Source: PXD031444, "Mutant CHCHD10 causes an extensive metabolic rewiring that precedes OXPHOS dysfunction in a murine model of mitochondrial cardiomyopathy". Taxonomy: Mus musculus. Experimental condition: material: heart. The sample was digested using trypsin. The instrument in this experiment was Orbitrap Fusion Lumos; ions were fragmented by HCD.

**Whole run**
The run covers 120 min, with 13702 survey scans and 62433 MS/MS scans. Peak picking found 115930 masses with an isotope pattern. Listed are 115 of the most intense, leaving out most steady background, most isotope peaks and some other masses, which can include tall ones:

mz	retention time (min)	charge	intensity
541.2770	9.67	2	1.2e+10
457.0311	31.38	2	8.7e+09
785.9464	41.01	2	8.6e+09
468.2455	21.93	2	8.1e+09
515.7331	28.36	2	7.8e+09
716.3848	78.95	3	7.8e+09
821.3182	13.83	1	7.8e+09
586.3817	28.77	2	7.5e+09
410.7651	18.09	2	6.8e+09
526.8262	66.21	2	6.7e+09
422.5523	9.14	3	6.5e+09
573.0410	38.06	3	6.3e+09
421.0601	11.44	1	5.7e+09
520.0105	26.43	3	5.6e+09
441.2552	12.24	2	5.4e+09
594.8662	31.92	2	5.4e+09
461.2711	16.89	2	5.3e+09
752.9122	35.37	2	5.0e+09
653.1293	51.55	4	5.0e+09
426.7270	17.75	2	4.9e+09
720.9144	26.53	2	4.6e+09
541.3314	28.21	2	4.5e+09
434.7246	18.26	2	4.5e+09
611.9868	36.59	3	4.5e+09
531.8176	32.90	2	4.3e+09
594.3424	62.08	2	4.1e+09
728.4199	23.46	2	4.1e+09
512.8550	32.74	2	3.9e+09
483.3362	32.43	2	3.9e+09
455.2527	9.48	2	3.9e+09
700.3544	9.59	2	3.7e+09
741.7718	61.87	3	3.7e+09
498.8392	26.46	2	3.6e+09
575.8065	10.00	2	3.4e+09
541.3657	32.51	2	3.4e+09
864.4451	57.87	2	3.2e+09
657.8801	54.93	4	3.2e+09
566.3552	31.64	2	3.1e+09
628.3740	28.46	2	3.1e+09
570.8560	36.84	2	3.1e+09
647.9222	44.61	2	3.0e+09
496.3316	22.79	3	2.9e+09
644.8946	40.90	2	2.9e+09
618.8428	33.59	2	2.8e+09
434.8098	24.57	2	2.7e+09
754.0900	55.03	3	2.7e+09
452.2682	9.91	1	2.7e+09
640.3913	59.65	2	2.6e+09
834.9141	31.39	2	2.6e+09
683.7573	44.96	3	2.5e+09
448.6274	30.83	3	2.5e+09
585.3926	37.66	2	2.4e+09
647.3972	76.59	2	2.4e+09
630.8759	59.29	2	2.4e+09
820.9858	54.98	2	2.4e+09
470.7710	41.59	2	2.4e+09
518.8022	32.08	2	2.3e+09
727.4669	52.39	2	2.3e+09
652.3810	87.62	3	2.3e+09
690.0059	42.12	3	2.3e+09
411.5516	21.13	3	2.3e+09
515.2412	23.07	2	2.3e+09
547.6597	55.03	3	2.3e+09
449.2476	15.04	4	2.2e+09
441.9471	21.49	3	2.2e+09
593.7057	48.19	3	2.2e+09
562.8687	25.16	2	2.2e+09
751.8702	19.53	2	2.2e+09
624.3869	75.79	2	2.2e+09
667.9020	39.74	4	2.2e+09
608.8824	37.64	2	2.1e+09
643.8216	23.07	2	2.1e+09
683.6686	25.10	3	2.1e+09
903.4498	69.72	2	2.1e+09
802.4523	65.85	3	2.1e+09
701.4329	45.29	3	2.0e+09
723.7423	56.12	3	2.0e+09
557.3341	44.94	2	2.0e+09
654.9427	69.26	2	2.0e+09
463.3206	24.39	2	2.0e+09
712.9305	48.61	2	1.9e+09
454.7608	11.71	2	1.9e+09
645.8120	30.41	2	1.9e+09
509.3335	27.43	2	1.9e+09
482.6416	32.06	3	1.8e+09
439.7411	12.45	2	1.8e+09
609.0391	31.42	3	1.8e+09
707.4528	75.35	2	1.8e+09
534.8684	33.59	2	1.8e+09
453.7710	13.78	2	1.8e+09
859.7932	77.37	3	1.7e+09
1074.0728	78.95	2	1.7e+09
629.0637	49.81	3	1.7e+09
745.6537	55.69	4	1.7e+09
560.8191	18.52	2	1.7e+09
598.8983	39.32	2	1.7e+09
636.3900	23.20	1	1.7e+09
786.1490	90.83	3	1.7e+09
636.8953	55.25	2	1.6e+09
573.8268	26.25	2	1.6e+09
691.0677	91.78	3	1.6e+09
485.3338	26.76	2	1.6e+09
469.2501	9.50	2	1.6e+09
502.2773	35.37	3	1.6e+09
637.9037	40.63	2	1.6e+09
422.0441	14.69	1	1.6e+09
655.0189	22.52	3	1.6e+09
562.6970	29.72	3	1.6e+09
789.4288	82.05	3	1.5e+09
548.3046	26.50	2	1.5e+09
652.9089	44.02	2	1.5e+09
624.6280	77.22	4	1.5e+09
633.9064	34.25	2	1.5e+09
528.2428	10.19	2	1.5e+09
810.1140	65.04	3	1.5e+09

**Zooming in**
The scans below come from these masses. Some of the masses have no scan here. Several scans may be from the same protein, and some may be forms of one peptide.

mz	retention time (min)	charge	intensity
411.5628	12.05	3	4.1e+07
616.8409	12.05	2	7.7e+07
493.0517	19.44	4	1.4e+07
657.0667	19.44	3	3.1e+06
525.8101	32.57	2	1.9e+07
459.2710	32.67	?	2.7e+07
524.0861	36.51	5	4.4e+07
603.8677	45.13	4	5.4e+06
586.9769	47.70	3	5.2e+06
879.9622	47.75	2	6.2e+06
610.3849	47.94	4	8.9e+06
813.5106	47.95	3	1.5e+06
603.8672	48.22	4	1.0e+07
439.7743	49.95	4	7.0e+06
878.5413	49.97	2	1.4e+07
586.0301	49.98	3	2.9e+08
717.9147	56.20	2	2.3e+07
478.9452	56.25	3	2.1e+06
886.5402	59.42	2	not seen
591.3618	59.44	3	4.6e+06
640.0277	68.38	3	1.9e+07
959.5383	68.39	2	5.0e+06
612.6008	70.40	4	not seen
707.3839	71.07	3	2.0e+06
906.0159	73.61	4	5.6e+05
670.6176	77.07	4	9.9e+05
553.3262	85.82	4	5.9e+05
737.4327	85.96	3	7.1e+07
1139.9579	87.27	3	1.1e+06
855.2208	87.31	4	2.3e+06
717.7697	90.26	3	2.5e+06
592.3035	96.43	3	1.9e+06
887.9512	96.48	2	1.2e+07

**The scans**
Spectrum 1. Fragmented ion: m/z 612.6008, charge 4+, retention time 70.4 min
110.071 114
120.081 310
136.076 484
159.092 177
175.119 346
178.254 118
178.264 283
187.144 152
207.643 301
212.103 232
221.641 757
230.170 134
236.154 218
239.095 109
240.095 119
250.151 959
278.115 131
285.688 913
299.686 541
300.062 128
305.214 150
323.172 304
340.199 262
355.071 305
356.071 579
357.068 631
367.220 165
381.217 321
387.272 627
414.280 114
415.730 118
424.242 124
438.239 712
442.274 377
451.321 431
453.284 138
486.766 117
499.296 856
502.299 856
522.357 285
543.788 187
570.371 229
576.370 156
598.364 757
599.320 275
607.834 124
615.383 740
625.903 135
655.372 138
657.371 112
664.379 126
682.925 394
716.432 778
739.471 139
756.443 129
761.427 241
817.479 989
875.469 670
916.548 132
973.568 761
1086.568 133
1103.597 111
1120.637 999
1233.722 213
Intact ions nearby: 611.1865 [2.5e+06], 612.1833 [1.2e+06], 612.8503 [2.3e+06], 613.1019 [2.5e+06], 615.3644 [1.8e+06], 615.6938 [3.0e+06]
Candidates, best first:
#1 HGVYNPNK(tmtpro)IFGVTTLDIVR (99%)
From: Malate dehydrogenase, mitochondrial (Mdh2, P08249)
Explained peaks: 110.071 H immonium, 120.081 F immonium, 136.076 Y immonium, 175.119 y1, 212.103 internal NP, 278.115 internal YN, 299.686 y5-NH3 2+, 305.214 cleaved tag, 387.272 y3, 502.299 y4, 599.320 b8-NH3 2+, 607.834 b8 2+, 615.383 y5, 655.372 b9-H2O 2+, 664.379 b9 2+, 716.432 y6, 817.479 y7, 916.548 y8, 973.568 y9, 1120.637 y10, 1233.722 y11

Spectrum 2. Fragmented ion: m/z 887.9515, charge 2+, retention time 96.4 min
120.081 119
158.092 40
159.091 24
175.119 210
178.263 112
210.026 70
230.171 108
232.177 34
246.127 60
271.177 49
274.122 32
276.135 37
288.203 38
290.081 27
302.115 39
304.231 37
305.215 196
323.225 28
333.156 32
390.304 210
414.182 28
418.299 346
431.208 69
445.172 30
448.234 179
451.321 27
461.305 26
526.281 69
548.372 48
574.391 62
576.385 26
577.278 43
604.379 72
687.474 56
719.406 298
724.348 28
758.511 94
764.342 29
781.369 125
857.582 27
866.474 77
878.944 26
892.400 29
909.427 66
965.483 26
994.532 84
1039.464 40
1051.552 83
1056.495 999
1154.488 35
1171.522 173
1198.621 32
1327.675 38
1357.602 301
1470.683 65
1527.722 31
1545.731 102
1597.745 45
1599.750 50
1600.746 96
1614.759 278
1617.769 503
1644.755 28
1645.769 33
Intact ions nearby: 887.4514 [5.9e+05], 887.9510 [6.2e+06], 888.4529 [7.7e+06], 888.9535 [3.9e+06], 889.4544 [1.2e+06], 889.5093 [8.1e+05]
Candidates, best first:
#1 (tmtpro)-LWDFQGFEC(cam)IR (99%)
From: Platelet-activating factor acetylhydrolase IB subunit beta (Pafah1b1, P63005)
Explained peaks: 120.081 F immonium, 158.092 y1-NH3, 159.091 W immonium, 175.119 y1, 246.127 internal C(cam)I-CO, 271.177 y2-NH3, 274.122 internal C(cam)I, 276.135 internal FQ, 288.203 y2, 290.081 internal EC(cam), 302.115 internal WD, 305.215 cleaved tag, 333.156 internal FQG, 390.304 a1, 418.299 b1, 431.208 y3-NH3, 448.234 y3, 576.385 a2, 577.278 y4, 604.379 b2, 719.406 b3, 724.348 y5, 764.342 y6-NH3, 781.369 y6, 866.474 b4, 878.944 parent-H2O 2+, 892.400 y7-NH3, 909.427 y7, 994.532 b5, 1039.464 y8-NH3, 1051.552 b6, 1056.495 y8, 1154.488 y9-NH3, 1171.522 y9, 1198.621 b7, 1327.675 b8, 1357.602 y10, 1470.683 b9-NH3

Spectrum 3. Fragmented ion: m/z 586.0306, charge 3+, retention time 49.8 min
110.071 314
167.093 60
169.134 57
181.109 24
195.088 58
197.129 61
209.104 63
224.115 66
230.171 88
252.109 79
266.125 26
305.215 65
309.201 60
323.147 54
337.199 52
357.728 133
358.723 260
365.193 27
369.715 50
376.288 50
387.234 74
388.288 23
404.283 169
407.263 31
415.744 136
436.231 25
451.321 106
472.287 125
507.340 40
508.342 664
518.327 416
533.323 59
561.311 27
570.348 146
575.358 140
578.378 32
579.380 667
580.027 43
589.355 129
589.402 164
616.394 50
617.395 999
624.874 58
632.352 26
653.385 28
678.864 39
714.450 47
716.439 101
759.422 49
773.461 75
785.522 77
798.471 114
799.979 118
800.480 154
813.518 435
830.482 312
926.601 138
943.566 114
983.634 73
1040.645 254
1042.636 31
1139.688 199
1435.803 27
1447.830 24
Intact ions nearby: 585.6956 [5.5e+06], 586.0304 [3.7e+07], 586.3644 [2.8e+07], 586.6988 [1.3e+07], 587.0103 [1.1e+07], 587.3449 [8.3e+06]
Candidates, best first:
#1 (tmtpro)-VNVPVIGGHAGK(tmtpro) (99%)
From: Malate dehydrogenase, mitochondrial (Mdh2, P08249)
Explained peaks: 110.071 H immonium, 167.093 internal GH-CO, 169.134 internal VP-CO, 181.109 internal HA-CO, 195.088 internal GH, 197.129 internal VP, 209.104 internal HA, 252.109 internal GGH, 266.125 internal GHA, 305.215 cleaved tag, 323.147 internal GGHA, 358.723 y4 2+, 365.193 internal IGGH, 376.288 a1, 387.234 y5 2+, 404.283 b1, 415.744 y6 2+, 451.321 y1, 472.287 y7 2+, 508.342 y2, 518.327 b2, 561.311 internal PVIGGH, 570.348 y9 2+, 579.380 y3, 580.027 parent-H2O 3+, 589.355 b9 2+, 589.402 a3, 617.395 b3, 624.874 b10 2+, 653.385 b11 2+, 714.450 b4, 716.439 y4, 773.461 y5, 785.522 a5, 813.518 b5, 830.482 y6, 926.601 b6, 943.566 y7, 1040.645 b8, 1042.636 y8, 1139.688 y9

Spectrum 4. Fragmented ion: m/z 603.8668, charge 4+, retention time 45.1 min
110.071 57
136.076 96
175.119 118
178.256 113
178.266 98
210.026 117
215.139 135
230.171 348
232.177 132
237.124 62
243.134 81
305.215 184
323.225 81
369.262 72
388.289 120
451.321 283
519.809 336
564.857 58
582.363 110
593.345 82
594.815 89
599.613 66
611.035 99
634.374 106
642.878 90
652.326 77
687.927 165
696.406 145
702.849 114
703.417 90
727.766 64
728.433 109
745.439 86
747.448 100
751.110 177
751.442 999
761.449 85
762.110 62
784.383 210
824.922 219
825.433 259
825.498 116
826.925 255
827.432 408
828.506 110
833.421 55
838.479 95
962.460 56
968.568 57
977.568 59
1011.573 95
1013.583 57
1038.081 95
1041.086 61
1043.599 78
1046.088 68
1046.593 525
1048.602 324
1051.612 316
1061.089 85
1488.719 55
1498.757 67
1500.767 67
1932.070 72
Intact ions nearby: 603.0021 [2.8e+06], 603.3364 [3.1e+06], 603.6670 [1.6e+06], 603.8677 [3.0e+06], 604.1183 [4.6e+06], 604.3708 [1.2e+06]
Candidates, best first:
#1 (tmtpro)-K(tmtpro)GEDFVK(tmtpro)NMK(tmtpro) (99%)
From: Malate dehydrogenase, mitochondrial (Mdh2, P08249)
Explained peaks: 305.215 cleaved tag, 369.262 b1 2+, 451.321 y1, 519.809 b4 2+, 564.857 y4 2+, 582.363 y2, 593.345 b5 2+, 599.613 parent-NH3 4+, 611.035 b8 3+, 642.878 b6 2+, 687.927 y6 2+, 696.406 y3, 745.439 y7 2+, 838.479 y9 2+

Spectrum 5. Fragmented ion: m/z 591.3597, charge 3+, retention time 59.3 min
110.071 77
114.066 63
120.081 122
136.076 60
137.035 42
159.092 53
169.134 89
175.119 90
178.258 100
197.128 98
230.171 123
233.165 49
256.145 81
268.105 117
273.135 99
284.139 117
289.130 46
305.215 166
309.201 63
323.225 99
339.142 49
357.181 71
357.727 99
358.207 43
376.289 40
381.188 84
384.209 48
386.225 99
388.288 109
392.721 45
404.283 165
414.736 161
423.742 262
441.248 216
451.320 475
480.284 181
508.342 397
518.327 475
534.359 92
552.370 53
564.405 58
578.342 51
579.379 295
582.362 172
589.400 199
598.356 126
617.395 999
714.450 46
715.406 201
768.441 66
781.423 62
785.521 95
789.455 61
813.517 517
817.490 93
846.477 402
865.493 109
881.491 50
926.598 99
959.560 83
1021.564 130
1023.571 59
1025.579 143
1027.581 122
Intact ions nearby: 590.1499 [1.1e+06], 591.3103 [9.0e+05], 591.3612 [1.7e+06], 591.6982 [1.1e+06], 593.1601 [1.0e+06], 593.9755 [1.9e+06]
Compared with scan 3, this peptide measures about 15.99 Da heavier. Shared peaks include that scan's b2, b3, b4, b5, b6, y1, y2 and y3. Shifted by that mass, divided by the ion's charge: scan 3's y5 to 789.455, y6 to 846.477, y6 2+ to 423.742, y7 to 959.560, y7 2+ to 480.284.
Candidates, best first:
#1 (tmtpro)-VNVPVIGGH(ox)AGK(tmtpro) (75%)
From: Malate dehydrogenase, mitochondrial (Mdh2, P08249), if the peptide is right
Explained peaks: 110.071 H immonium, 169.134 internal VP-CO, 197.128 internal VP, 268.105 internal GGH(ox), 305.215 cleaved tag, 339.142 internal GGH(ox)A, 358.207 y4-NH3 2+, 376.289 a1, 381.188 internal IGGH(ox), 404.283 b1, 423.742 y6 2+, 451.320 y1, 480.284 y7 2+, 508.342 y2, 518.327 b2, 578.342 y9 2+, 579.379 y3, 589.400 a3, 617.395 b3, 714.450 b4, 715.406 y4-NH3, 785.521 a5, 789.455 y5, 813.517 b5, 846.477 y6, 926.598 b6, 959.560 y7

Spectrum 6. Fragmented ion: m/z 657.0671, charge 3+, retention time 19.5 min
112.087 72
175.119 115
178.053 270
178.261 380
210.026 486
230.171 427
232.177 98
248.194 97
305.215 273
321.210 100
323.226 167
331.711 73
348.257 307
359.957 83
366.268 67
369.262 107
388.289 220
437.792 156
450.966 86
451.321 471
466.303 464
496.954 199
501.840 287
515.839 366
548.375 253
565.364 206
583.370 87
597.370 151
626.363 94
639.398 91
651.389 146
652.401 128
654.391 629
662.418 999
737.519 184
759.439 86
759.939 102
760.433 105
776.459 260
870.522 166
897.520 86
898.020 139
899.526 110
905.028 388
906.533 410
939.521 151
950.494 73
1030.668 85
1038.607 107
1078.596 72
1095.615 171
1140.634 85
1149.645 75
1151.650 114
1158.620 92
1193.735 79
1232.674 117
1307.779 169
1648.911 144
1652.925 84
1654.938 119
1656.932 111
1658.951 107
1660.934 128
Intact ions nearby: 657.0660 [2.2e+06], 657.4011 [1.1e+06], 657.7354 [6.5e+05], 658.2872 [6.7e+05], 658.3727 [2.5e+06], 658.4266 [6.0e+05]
Candidates, best first:
#1 (tmtpro)-K(tmtpro)HGVYNPNK(tmtpro) (99%)
From: Malate dehydrogenase, mitochondrial (Mdh2, P08249)
Explained peaks: 305.215 cleaved tag, 331.711 y3 2+, 369.262 b1 2+, 437.792 b2 2+, 451.321 y1, 466.303 b3 2+, 515.839 b4 2+, 565.364 y2, 597.370 b5 2+, 651.389 parent-NH3 3+, 654.391 b6 2+, 662.418 y3, 737.519 b1, 759.439 y4-NH3, 759.939 b8 2+, 776.459 y4, 939.521 y5, 1030.668 b4, 1078.596 y7-NH3, 1095.615 y7, 1193.735 b5, 1232.674 y8, 1307.779 b6

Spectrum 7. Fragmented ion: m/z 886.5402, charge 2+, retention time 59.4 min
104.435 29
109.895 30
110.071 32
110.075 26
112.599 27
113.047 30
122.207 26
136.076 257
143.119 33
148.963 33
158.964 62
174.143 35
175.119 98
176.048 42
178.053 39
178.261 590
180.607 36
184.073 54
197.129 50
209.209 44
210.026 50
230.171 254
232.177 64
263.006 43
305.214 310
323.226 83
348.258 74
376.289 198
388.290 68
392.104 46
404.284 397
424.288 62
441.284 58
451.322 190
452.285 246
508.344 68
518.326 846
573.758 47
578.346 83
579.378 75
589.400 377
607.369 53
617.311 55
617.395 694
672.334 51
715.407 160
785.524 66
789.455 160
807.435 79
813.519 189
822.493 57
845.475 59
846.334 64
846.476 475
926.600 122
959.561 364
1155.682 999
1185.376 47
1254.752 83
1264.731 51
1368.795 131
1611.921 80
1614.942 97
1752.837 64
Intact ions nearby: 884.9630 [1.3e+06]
Against scan 3, this peptide measures about 16.00 Da heavier. Recurring here: that scan's b1, b2, b3, b5, b6, y1, y2 and y3. Moved by the same mass, divided by the ion's charge: scan 3's y5 to 789.455, y6 to 846.476, y7 to 959.561, y9 to 1155.682, y9 2+ to 578.346.
Candidates, best first:
#1 (tmtpro)-VNVPVIGGH(ox)AGK(tmtpro) (75%)
From: Malate dehydrogenase, mitochondrial (Mdh2, P08249), if the peptide is right
Explained peaks: 110.071 H immonium, 197.129 internal VP, 305.214 cleaved tag, 376.289 a1, 404.284 b1, 451.322 y1, 508.344 y2, 518.326 b2, 578.346 y9 2+, 579.378 y3, 589.400 a3, 617.395 b3, 715.407 y4-NH3, 785.524 a5, 789.455 y5, 813.519 b5, 846.476 y6, 926.600 b6, 959.561 y7, 1155.682 y9, 1254.752 y10, 1264.731 b10, 1368.795 y11

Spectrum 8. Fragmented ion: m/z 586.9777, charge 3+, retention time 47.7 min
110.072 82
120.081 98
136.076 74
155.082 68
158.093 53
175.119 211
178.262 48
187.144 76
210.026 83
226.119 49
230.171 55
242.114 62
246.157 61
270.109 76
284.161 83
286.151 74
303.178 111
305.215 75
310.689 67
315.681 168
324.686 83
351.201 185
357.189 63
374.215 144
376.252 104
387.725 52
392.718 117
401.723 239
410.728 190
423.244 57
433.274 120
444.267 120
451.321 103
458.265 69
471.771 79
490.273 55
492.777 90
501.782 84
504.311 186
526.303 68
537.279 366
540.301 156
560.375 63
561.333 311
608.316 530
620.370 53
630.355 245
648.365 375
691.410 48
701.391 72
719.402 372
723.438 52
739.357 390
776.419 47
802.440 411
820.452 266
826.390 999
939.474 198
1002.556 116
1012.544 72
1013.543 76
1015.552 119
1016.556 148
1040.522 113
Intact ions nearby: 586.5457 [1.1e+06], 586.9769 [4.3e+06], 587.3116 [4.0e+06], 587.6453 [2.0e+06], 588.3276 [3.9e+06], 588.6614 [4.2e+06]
Candidates, best first:
#1 (tmtpro)-AGAGSATLSMAYAGAR (99%)
From: Malate dehydrogenase, mitochondrial (Mdh2, P08249)
Explained peaks: 136.076 Y immonium, 158.093 y1-NH3, 175.119 y1, 246.157 y2, 286.151 y3-NH3, 303.178 y3, 305.215 cleaved tag, 357.189 y4-NH3, 374.215 y4, 376.252 b1, 433.274 b2, 504.311 b3, 537.279 y5, 561.333 b4, 608.316 y6, 620.370 a5, 630.355 b5-H2O, 648.365 b5, 691.410 a6, 701.391 b6-H2O, 719.402 b6, 739.357 y7, 802.440 b7-H2O, 820.452 b7, 826.390 y8, 939.474 y9, 1002.556 b9-H2O, 1040.522 y10

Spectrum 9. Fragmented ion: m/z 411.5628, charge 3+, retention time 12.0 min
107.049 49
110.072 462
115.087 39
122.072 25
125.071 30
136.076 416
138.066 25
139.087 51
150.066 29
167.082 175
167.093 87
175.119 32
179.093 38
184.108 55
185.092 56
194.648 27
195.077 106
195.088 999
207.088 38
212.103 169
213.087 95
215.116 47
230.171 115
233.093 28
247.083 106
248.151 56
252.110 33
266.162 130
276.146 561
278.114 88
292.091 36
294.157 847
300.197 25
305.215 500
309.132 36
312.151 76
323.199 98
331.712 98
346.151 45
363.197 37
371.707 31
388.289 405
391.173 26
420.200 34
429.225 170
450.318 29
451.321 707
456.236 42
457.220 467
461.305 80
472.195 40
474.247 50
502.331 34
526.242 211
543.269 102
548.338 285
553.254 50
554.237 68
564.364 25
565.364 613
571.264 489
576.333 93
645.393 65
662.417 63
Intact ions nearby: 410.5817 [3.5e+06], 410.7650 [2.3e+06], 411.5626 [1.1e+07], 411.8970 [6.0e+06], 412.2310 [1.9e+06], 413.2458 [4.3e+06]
Compared with scan 6, this peptide measures about 736.51 Da lighter. Shared peaks include that scan's y1, y2, y3 and y3 2+. Shifted by that mass: scan 6's b4 to 294.157 (b3 here), b5 to 457.220 (b4 here), b6 to 571.264 (b5 here).
Candidates, best first:
#1 HGVYNPNK(tmtpro) (99%)
From: Malate dehydrogenase, mitochondrial (Mdh2, P08249)
Explained peaks: 110.072 H immonium, 136.076 Y immonium, 167.093 a2, 184.108 internal NP-CO, 195.088 b2, 212.103 internal NP, 266.162 a3, 276.146 b3-H2O, 278.114 internal YN, 294.157 b3, 305.215 cleaved tag, 323.199 y3-NH3 2+, 331.712 y3 2+, 429.225 a4, 451.321 y1, 457.220 b4, 543.269 a5, 548.338 y2-NH3, 553.254 b5-H2O, 554.237 b5-NH3, 565.364 y2, 571.264 b5, 645.393 y3-NH3, 662.417 y3

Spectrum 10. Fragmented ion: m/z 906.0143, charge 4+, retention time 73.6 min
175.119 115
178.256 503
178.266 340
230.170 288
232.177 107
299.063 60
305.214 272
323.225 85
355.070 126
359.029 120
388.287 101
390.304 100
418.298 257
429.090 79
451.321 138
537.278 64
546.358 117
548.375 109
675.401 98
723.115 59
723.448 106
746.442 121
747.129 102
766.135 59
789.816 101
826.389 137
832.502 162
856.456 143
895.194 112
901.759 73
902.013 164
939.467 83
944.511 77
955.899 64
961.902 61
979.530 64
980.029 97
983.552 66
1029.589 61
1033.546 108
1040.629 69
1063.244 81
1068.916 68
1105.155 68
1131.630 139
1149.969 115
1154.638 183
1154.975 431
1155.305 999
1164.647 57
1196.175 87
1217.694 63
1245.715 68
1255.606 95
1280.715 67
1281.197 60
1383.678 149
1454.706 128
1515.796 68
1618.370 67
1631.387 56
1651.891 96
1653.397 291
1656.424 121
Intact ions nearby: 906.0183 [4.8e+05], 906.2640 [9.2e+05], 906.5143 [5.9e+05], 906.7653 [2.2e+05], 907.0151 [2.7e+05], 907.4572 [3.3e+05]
Compared with scan 8, this peptide measures about 1862.12 Da heavier. Recurring here: scan 8's y1, y5, y8 and y9.
Candidates, best first:
#1 (tmtpro)-IQEAGTEVVK(tmtpro)AK(tmtpro)AGAGSATLSMAYAGAR (90%)
From: Malate dehydrogenase, mitochondrial (Mdh2, P08249)
Explained peaks: 175.119 y1, 305.214 cleaved tag, 390.304 a1, 418.298 b1, 537.278 y5, 546.358 b2, 675.401 b3, 723.115 b12 3+, 723.448 b12 3+ 13C, 746.442 b4, 826.389 y8, 832.502 b10 2+, 901.759 parent-NH3 4+, 902.013 parent-NH3 4+ 13C, 939.467 y9, 979.530 y18 2+, 980.029 y18 2+ 13C, 1033.546 b7, 1255.606 y13, 1383.678 y15, 1454.706 y16

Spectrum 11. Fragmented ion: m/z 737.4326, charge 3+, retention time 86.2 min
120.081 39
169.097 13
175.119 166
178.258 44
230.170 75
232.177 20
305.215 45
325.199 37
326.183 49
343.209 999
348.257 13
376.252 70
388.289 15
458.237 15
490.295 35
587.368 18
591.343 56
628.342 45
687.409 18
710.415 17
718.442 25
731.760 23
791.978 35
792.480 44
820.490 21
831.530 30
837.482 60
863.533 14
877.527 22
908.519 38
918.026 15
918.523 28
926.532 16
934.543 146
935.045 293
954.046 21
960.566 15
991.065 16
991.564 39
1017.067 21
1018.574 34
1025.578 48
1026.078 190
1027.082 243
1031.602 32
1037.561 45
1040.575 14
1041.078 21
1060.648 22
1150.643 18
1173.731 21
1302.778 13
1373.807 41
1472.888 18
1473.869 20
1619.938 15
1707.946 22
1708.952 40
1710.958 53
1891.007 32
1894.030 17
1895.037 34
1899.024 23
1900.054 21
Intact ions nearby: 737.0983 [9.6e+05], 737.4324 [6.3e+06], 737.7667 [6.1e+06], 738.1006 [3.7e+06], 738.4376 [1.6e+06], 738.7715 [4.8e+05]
Candidates, best first:
#1 (tmtpro)-ANTFVAELK(tmtpro)GLDPAR (99%)
From: Malate dehydrogenase, mitochondrial (Mdh2, P08249)
Explained peaks: 120.081 F immonium, 169.097 internal PA, 175.119 y1, 305.215 cleaved tag, 325.199 y3-H2O, 326.183 y3-NH3, 343.209 y3, 348.257 a1, 376.252 b1, 458.237 y4, 490.295 b2, 587.368 y8 2+, 591.343 b3, 628.342 y6, 687.409 y10 2+, 718.442 internal K(tmtpro)GLD, 731.760 parent-NH3 3+, 791.978 b9 2+, 792.480 b9 2+ 13C, 820.490 b10 2+, 837.482 b5, 908.519 b6, 918.026 y14 2+, 918.523 y14 2+ 13C, 934.543 b12 2+, 935.045 b12 2+ 13C, 1037.561 b7, 1060.648 y7, 1150.643 b8, 1173.731 y8, 1302.778 y9, 1373.807 y10, 1472.888 y11, 1619.938 y12

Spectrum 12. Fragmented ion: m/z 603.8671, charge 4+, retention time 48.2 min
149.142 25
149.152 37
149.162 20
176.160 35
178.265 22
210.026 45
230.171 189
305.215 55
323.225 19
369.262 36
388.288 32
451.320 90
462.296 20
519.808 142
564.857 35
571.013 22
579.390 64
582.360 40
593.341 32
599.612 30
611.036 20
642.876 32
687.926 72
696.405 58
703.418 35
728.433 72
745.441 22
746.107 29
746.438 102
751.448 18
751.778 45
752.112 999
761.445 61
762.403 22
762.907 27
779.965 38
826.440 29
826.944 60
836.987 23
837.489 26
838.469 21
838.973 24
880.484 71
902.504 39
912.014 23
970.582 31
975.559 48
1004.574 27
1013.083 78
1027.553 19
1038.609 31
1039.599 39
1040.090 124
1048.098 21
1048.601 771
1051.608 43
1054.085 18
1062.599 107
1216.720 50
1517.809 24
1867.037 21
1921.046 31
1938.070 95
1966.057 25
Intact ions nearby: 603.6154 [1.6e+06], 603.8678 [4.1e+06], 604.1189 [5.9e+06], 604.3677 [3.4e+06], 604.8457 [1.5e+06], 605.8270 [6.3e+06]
The same precursor as scan 4, but 3 min later. Recurring here: scan 4's b8 3+, y1, y2, y3, y4 2+, y6 2+, y7 2+ and y9 2+.
Candidates, best first:
#1 (tmtpro)-K(tmtpro)GEDFVK(tmtpro)NMK(tmtpro) (90%)
From: Malate dehydrogenase, mitochondrial (Mdh2, P08249)
Explained peaks: 305.215 cleaved tag, 369.262 b1 2+, 451.320 y1, 462.296 b3 2+, 519.808 b4 2+, 564.857 y4 2+, 582.360 y2, 593.341 b5 2+, 599.612 parent-NH3 4+, 611.036 b8 3+, 642.876 b6 2+, 687.926 y6 2+, 696.405 y3, 745.441 y7 2+, 838.469 y9 2+, 838.973 y9 2+ 13C, 1038.609 b4

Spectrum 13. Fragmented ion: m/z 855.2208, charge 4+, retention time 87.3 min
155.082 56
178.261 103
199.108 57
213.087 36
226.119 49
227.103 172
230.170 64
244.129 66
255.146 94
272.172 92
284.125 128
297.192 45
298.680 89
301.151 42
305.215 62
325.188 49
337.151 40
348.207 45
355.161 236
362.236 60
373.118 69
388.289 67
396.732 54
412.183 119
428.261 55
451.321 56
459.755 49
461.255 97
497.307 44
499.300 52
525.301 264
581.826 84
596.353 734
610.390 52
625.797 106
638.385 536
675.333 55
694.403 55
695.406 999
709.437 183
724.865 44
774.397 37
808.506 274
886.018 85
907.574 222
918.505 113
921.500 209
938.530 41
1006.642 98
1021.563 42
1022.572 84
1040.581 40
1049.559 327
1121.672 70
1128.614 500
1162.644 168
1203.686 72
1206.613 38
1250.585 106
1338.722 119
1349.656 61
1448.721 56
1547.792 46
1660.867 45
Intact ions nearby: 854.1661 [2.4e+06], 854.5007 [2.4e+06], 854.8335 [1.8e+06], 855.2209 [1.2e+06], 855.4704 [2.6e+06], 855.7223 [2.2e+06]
Candidates, best first:
#1 (tmtpro)-GYLGPEQLPDC(cam)LK(tmtpro)GC(cam)DVVVIPAGVPR (99%)
From: Malate dehydrogenase, mitochondrial (Mdh2, P08249)
Explained peaks: 155.082 internal GP, 199.108 internal PE-CO, 213.087 internal PD, 226.119 internal PAG, 227.103 internal PE, 255.146 y2-NH3, 272.172 y2, 284.125 internal GPE, 298.680 y6 2+, 305.215 cleaved tag, 325.188 internal PAGV, 337.151 internal PEQ-H2O, 355.161 internal PEQ, 362.236 b1, 373.118 internal PDC(cam), 412.183 internal GPEQ, 428.261 y4, 497.307 a2, 499.300 y5, 525.301 b2, 596.353 y6, 610.390 a3, 638.385 b3, 695.406 b4, 709.437 y7, 808.506 y8, 886.018 y14 2+, 907.574 y9, 918.505 internal PDC(cam)LK(tmtpro), 921.500 b6, 1006.642 y10, 1021.563 a7, 1022.572 y16 2+, 1040.581 b13 2+, 1049.559 b7, 1121.672 y11, 1128.614 y18 2+, 1162.644 b8, 1206.613 b16 2+, 1338.722 y13

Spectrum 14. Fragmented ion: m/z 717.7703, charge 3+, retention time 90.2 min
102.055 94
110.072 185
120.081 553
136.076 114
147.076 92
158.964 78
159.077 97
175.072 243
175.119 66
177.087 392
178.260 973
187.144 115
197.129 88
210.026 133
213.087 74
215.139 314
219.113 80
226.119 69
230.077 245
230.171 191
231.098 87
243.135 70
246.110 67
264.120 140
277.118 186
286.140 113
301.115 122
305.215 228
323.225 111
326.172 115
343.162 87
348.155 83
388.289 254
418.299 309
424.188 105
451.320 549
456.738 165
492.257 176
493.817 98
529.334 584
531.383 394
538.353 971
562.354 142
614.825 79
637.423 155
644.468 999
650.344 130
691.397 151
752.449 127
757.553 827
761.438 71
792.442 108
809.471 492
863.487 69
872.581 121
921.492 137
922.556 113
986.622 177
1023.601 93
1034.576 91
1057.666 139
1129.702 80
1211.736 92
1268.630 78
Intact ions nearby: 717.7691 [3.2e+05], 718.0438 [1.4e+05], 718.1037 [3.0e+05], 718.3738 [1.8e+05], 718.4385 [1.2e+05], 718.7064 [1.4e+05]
Candidates, best first:
#1 (tmtpro)-LLLIN(deam)NAATLGDVSK(tmtpro) (98%)
From: Sepiapterin reductase (Spr, Q64105)
Explained peaks: 187.144 internal TL-CO, 197.129 internal TL-H2O, 215.139 internal TL, 230.077 internal N(deam)N, 286.140 internal LGD, 301.115 internal N(deam)NA, 305.215 cleaved tag, 343.162 internal IN(deam)N, 418.299 b1, 451.320 y1, 531.383 b2, 538.353 y2, 637.423 y3, 644.468 b3, 752.449 y4, 757.553 b4, 792.442 y5-NH3, 809.471 y5, 872.581 b5, 922.556 y6, 986.622 b6, 1023.601 y7, 1057.666 b7, 1211.736 b9-H2O

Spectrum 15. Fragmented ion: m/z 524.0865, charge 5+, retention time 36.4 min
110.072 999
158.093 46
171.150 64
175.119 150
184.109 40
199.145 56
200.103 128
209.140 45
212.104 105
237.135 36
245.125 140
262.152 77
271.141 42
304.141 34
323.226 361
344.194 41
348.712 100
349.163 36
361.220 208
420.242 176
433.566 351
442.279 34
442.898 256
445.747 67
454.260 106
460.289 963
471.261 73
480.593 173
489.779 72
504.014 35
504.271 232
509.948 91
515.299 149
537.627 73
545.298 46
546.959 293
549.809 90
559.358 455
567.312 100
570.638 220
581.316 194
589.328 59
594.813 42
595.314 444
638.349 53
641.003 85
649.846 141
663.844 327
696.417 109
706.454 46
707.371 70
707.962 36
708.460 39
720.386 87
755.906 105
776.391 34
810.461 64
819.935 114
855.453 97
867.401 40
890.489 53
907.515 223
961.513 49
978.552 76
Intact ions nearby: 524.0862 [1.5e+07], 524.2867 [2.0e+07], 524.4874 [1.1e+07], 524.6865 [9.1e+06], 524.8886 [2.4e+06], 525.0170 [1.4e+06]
Candidates, best first: unknown

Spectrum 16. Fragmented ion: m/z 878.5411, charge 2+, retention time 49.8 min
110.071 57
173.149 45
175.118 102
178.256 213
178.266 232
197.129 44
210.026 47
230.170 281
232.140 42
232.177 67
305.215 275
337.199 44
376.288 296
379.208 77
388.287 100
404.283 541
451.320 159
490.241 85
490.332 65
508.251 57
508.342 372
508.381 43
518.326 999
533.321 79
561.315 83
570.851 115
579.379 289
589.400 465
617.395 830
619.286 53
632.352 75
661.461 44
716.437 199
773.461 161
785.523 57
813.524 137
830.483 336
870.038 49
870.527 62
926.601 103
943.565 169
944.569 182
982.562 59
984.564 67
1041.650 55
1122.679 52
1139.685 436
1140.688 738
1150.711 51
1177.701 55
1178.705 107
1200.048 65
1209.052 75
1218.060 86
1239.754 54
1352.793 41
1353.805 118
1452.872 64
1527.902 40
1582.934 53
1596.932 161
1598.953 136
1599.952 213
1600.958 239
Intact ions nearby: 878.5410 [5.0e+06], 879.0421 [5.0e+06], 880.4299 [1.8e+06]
Same neutral mass as scan 3, at another charge and at about the same time. Recurring here: scan 3's y1, y2, y3, y4, y5, y6, y7 and y9.
Candidates, best first:
#1 (tmtpro)-VNVPVIGGHAGK(tmtpro) (99%)
From: Malate dehydrogenase, mitochondrial (Mdh2, P08249)
Explained peaks: 110.071 H immonium, 197.129 internal VP, 305.215 cleaved tag, 376.288 a1, 404.283 b1, 451.320 y1, 490.332 a2, 508.342 y2, 518.326 b2, 561.315 internal PVIGGH, 579.379 y3, 589.400 a3, 617.395 b3, 716.437 y4, 773.461 y5, 785.523 a5, 813.524 b5, 830.483 y6, 926.601 b6, 943.565 y7, 944.569 y7 13C, 1139.685 y9, 1177.701 b9, 1352.793 y11

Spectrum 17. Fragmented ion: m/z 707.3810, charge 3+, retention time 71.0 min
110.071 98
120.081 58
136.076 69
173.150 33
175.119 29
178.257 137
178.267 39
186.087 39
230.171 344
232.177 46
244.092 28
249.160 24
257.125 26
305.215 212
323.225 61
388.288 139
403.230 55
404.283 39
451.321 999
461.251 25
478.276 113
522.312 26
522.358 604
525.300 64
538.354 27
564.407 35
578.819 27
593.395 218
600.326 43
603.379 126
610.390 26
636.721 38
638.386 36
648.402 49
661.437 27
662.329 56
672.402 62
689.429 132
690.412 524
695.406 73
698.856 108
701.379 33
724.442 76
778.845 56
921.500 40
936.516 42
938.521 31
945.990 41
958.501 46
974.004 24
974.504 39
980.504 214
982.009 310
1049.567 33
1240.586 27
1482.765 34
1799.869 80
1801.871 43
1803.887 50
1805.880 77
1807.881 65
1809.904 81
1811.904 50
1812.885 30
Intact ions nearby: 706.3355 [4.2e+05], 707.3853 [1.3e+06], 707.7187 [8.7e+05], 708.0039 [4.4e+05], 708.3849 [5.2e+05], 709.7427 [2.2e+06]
Compared with scan 13, this peptide measures about 1297.73 Da lighter. Recurring here: scan 13's b2, b3, b4, b6 and b7.
Candidates, best first:
#1 (tmtpro)-GYLGPEQLPDC(cam)LK(tmtpro) and a sodium ion in place of a proton (+21.982 Da), position not fixed by the fragments (90%)
From: Malate dehydrogenase, mitochondrial (Mdh2, P08249)
Explained peaks: 136.076 Y immonium, 305.215 cleaved tag, 451.321 y1, 525.300 b2, 564.407 y2, 600.326 y7 2+, 610.390 a3, 638.386 b3, 695.406 b4, 701.379 parent-H2O 3+, 724.442 y3, 921.500 b6, 958.501 y5, 1049.567 b7, 1482.765 y10

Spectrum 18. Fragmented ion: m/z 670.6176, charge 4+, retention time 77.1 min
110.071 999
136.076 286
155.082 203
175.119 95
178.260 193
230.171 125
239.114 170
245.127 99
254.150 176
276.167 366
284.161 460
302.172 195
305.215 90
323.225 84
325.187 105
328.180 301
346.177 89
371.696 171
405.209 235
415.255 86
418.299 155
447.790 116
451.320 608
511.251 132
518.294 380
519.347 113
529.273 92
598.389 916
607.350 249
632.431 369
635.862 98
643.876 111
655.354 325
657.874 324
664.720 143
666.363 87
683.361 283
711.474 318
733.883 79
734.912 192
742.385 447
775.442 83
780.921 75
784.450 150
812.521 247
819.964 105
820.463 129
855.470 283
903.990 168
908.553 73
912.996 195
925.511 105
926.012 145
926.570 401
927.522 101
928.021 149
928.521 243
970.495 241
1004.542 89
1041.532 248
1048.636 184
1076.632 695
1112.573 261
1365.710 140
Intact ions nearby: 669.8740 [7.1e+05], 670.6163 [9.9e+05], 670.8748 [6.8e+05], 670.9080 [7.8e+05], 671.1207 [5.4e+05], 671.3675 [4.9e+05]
Candidates, best first:
#1 (tmtpro)-LTLYD(-h2o)IAHTPGVAADLSHIETR (85%)
From: Malate dehydrogenase, mitochondrial (Mdh2, P08249)
Explained peaks: 110.071 H immonium, 136.076 Y immonium, 155.082 internal PG, 175.119 y1, 239.114 internal HT, 254.150 internal PGV, 276.167 y2, 305.215 cleaved tag, 325.187 internal PGVA, 328.180 y5 2+, 371.696 y6 2+, 405.209 y3, 418.299 b1, 511.251 internal PGVAAD, 518.294 y4, 519.347 b2, 607.350 b8 2+, 632.431 b3, 655.354 y5, 657.874 b9 2+, 666.363 parent-NH3 4+, 683.361 y13 2+, 733.883 y14 2+, 734.912 b11 2+, 742.385 y6, 775.442 b12-H2O 2+, 784.450 b12 2+, 819.964 b13 2+, 820.463 b13 2+ 13C, 855.470 y7, 903.990 b15-H2O 2+, 912.996 b15 2+, 970.495 y8, 1041.532 y9, 1048.636 a7, 1076.632 b7, 1112.573 y10, 1365.710 y13

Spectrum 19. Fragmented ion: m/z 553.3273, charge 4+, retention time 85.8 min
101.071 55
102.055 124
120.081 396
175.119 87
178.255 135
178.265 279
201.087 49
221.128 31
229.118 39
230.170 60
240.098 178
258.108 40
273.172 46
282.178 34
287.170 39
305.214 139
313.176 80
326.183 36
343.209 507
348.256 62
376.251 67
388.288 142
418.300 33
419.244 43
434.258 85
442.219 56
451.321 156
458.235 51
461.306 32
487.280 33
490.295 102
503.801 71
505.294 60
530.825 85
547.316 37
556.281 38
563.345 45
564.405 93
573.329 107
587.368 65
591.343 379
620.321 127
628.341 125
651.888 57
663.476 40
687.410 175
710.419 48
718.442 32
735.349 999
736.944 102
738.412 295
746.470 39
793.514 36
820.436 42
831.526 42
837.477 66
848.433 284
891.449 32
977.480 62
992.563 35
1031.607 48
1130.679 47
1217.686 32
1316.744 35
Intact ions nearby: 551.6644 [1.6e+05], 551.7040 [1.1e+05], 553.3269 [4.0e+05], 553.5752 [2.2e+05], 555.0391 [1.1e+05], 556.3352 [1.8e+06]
Same neutral mass as scan 11, at another charge and at about the same time. Recurring here: scan 11's b3, b5, y1, y3, y4, y6, y8 2+ and y10 2+.
Candidates, best first:
#1 (tmtpro)-ANTFVAELK(tmtpro)GLDPAR (99%)
From: Malate dehydrogenase, mitochondrial (Mdh2, P08249)
Explained peaks: 102.055 E immonium, 120.081 F immonium, 175.119 y1, 201.087 internal AE, 229.118 internal LD, 305.214 cleaved tag, 326.183 y3-NH3, 343.209 y3, 348.256 a1, 376.251 b1, 458.235 y4, 490.295 b2, 530.825 y7 2+, 563.345 a3, 573.329 b3-H2O, 587.368 y8 2+, 591.343 b3, 628.341 y6, 651.888 y9 2+, 687.410 y10 2+, 710.419 a4, 718.442 internal K(tmtpro)GLD, 736.944 y11 2+, 738.412 b4, 746.470 internal AELK(tmtpro), 837.477 b5

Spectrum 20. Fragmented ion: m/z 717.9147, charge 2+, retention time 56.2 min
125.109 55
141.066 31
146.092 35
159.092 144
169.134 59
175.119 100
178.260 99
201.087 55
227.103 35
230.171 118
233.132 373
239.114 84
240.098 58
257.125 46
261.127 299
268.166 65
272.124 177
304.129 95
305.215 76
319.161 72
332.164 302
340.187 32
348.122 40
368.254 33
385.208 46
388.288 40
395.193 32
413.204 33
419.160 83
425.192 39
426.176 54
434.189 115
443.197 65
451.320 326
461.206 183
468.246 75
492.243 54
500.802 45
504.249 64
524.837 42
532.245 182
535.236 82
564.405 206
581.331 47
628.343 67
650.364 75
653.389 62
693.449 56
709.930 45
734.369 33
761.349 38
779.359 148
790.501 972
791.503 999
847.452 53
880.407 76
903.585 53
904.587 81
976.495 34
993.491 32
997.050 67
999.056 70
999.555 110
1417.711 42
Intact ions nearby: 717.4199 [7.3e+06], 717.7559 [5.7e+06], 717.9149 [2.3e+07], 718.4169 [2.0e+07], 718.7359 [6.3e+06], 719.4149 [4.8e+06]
Candidates, best first:
#1 M(ox)IAEAIPELK(tmtpro) (99%)
From: Malate dehydrogenase, mitochondrial (Mdh2, P08249)
Explained peaks: 201.087 internal AE, 227.103 internal PE, 233.132 a2, 261.127 b2, 268.166 b3-CH4SO, 272.124 internal AEA, 305.215 cleaved tag, 332.164 b3, 340.187 internal IPE, 385.208 internal IAEA, 443.197 b4-H2O, 451.320 y1, 461.206 b4, 468.246 b5-CH4SO, 504.249 a5, 532.245 b5, 564.405 y2, 581.331 b6-CH4SO, 693.449 y3, 790.501 y4, 791.503 y4 13C, 903.585 y5

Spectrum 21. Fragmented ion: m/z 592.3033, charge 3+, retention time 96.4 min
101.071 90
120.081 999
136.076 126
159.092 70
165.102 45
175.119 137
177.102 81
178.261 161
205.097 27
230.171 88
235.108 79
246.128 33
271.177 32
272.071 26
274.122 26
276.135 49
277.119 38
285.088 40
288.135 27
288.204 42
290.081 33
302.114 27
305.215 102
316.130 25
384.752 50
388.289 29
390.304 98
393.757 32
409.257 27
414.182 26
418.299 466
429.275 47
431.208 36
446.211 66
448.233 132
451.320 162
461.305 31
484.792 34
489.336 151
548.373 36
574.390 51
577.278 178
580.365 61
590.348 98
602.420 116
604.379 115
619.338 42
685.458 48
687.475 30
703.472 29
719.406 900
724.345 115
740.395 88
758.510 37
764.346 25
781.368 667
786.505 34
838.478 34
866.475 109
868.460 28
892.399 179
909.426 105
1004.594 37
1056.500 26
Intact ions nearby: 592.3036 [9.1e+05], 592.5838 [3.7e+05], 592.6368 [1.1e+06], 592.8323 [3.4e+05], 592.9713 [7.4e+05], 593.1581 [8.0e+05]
Same neutral mass as scan 2, at another charge and at about the same time. The peaks in common include that scan's y1, y2, y3, y4, y5, y6, y7 and y8.
Candidates, best first:
#1 (tmtpro)-LWDFQGFEC(cam)IR (99%)
From: Platelet-activating factor acetylhydrolase IB subunit beta (Pafah1b1, P63005)
Explained peaks: 101.071 Q immonium, 120.081 F immonium, 159.092 W immonium, 175.119 y1, 177.102 internal GF-CO, 205.097 internal GF, 246.128 internal C(cam)I-CO, 271.177 y2-NH3, 272.071 internal EC(cam)-H2O, 274.122 internal C(cam)I, 276.135 internal FQ, 277.119 internal FE, 288.204 y2, 290.081 internal EC(cam), 302.114 internal WD, 305.215 cleaved tag, 390.304 a1, 418.299 b1, 431.208 y3-NH3, 446.211 y7-H2O 2+, 448.233 y3, 577.278 y4, 604.379 b2, 719.406 b3, 724.345 y5, 764.346 y6-NH3, 781.368 y6, 838.478 a4, 866.475 b4, 892.399 y7-NH3, 909.426 y7, 1056.500 y8

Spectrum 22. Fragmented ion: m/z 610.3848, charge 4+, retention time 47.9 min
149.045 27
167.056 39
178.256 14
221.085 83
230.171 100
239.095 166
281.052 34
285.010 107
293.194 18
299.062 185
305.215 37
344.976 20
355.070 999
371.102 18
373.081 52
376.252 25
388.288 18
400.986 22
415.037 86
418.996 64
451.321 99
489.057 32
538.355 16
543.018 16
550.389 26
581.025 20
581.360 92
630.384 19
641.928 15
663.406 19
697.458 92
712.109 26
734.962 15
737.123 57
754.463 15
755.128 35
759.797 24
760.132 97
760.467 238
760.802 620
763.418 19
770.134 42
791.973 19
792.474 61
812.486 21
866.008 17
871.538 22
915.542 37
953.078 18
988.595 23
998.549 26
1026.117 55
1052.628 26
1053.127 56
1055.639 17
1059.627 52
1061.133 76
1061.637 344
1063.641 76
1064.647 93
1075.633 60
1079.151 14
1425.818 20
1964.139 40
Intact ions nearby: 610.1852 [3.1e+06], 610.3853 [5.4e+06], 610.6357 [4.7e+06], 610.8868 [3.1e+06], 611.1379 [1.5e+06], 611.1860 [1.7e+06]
Candidates, best first:
#1 (tmtpro)-ASIK(tmtpro)K(tmtpro)GEDFVK(tmtpro) (90%)
From: Malate dehydrogenase, mitochondrial (Mdh2, P08249)
Explained peaks: 305.215 cleaved tag, 376.252 b1, 451.321 y1, 543.018 b7 3+, 550.389 y2, 581.360 b8 3+, 630.384 b9 3+, 663.406 b10 3+, 697.458 y3, 812.486 y4, 871.538 b8 2+, 998.549 y6

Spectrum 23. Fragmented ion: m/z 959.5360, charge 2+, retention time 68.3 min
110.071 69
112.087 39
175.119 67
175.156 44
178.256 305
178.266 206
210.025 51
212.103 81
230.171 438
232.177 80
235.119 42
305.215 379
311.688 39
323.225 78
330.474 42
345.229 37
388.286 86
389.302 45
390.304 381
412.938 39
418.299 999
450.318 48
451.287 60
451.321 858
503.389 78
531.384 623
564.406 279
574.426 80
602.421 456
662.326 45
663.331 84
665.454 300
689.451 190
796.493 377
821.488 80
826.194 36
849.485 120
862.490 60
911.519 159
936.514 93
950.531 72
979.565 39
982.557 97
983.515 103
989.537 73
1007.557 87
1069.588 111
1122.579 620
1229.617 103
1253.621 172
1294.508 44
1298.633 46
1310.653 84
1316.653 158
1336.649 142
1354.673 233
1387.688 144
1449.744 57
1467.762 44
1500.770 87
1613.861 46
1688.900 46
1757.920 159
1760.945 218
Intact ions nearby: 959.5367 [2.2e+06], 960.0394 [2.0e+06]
Candidates, best first:
#1 (tmtpro)-LLASC(cam)SADMTIK(tmtpro) (99%)
From: Platelet-activating factor acetylhydrolase IB subunit beta (Pafah1b1, P63005)
Explained peaks: 305.215 cleaved tag, 390.304 a1, 418.299 b1, 451.321 y1, 503.389 a2, 531.384 b2, 564.406 y2, 574.426 a3, 602.421 b3, 665.454 y3, 689.451 b4, 796.493 y4, 821.488 a5, 849.485 b5, 911.519 y5, 936.514 b6, 950.531 parent-H2O 2+, 979.565 a7, 982.557 y6, 989.537 b7-H2O, 1007.557 b7, 1069.588 y7, 1122.579 b8, 1229.617 y8, 1253.621 b9, 1298.633 y9-H2O, 1316.653 y9, 1336.649 b10-H2O, 1354.673 b10, 1387.688 y10, 1449.744 b11-H2O, 1467.762 b11, 1500.770 y11

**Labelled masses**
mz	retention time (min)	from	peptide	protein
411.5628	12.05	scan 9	HGVYNPNK(tmtpro)	Mdh2
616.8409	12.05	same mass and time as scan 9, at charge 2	HGVYNPNK(tmtpro)	Mdh2
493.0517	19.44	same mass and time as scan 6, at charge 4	(tmtpro)-K(tmtpro)HGVYNPNK(tmtpro)	Mdh2
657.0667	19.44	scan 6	(tmtpro)-K(tmtpro)HGVYNPNK(tmtpro)	Mdh2
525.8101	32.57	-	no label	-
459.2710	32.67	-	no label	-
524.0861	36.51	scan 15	no label	-
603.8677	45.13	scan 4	(tmtpro)-K(tmtpro)GEDFVK(tmtpro)NMK(tmtpro)	Mdh2
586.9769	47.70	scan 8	(tmtpro)-AGAGSATLSMAYAGAR	Mdh2
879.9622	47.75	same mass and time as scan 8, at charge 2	(tmtpro)-AGAGSATLSMAYAGAR	Mdh2
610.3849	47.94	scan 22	(tmtpro)-ASIK(tmtpro)K(tmtpro)GEDFVK(tmtpro)	Mdh2
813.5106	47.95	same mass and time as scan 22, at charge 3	(tmtpro)-ASIK(tmtpro)K(tmtpro)GEDFVK(tmtpro)	Mdh2
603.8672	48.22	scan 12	(tmtpro)-K(tmtpro)GEDFVK(tmtpro)NMK(tmtpro)	Mdh2
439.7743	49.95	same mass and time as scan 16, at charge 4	(tmtpro)-VNVPVIGGHAGK(tmtpro)	Mdh2
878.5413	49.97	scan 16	(tmtpro)-VNVPVIGGHAGK(tmtpro)	Mdh2
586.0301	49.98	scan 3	(tmtpro)-VNVPVIGGHAGK(tmtpro)	Mdh2
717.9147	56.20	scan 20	M(ox)IAEAIPELK(tmtpro)	Mdh2
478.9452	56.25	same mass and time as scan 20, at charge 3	M(ox)IAEAIPELK(tmtpro)	Mdh2
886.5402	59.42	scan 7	(tmtpro)-VNVPVIGGH(ox)AGK(tmtpro) (uncertain)	Mdh2, if the peptide is right
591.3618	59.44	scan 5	(tmtpro)-VNVPVIGGH(ox)AGK(tmtpro) (uncertain)	Mdh2, if the peptide is right
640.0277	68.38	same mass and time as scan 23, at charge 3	(tmtpro)-LLASC(cam)SADMTIK(tmtpro)	Pafah1b1
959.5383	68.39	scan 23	(tmtpro)-LLASC(cam)SADMTIK(tmtpro)	Pafah1b1
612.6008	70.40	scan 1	HGVYNPNK(tmtpro)IFGVTTLDIVR	Mdh2
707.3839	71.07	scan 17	(tmtpro)-GYLGPEQLPDC(cam)LK(tmtpro) plus a sodium ion in place of a proton (+21.982 Da), site not determined	Mdh2
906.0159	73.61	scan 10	(tmtpro)-IQEAGTEVVK(tmtpro)AK(tmtpro)AGAGSATLSMAYAGAR	Mdh2
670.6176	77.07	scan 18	(tmtpro)-LTLYD(-h2o)IAHTPGVAADLSHIETR	Mdh2
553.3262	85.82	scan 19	(tmtpro)-ANTFVAELK(tmtpro)GLDPAR	Mdh2
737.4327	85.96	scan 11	(tmtpro)-ANTFVAELK(tmtpro)GLDPAR	Mdh2
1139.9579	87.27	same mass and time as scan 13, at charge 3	(tmtpro)-GYLGPEQLPDC(cam)LK(tmtpro)GC(cam)DVVVIPAGVPR	Mdh2
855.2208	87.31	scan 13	(tmtpro)-GYLGPEQLPDC(cam)LK(tmtpro)GC(cam)DVVVIPAGVPR	Mdh2
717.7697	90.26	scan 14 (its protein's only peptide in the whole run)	(tmtpro)-LLLIN(deam)NAATLGDVSK(tmtpro)	Spr (rests on one peptide)
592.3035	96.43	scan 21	(tmtpro)-LWDFQGFEC(cam)IR	Pafah1b1
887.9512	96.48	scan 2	(tmtpro)-LWDFQGFEC(cam)IR	Pafah1b1

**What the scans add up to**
- Scans 1, 3, 4, 6, 8, 9, 10, 11, 12, 13, 16, 17, 18, 19, 20 and 22: 13 peptides of Malate dehydrogenase, mitochondrial (Mdh2, P08249). These scans cover residues 53-74, 79-104, 157-203, 230-257 and 315-338 of its 338 residues. Scans 5 and 7 may belong here too.
- Scans 2, 21 and 23: 2 peptides of Platelet-activating factor acetylhydrolase IB subunit beta (Pafah1b1, P63005). These scans cover residues 164-186 of its 410 residues.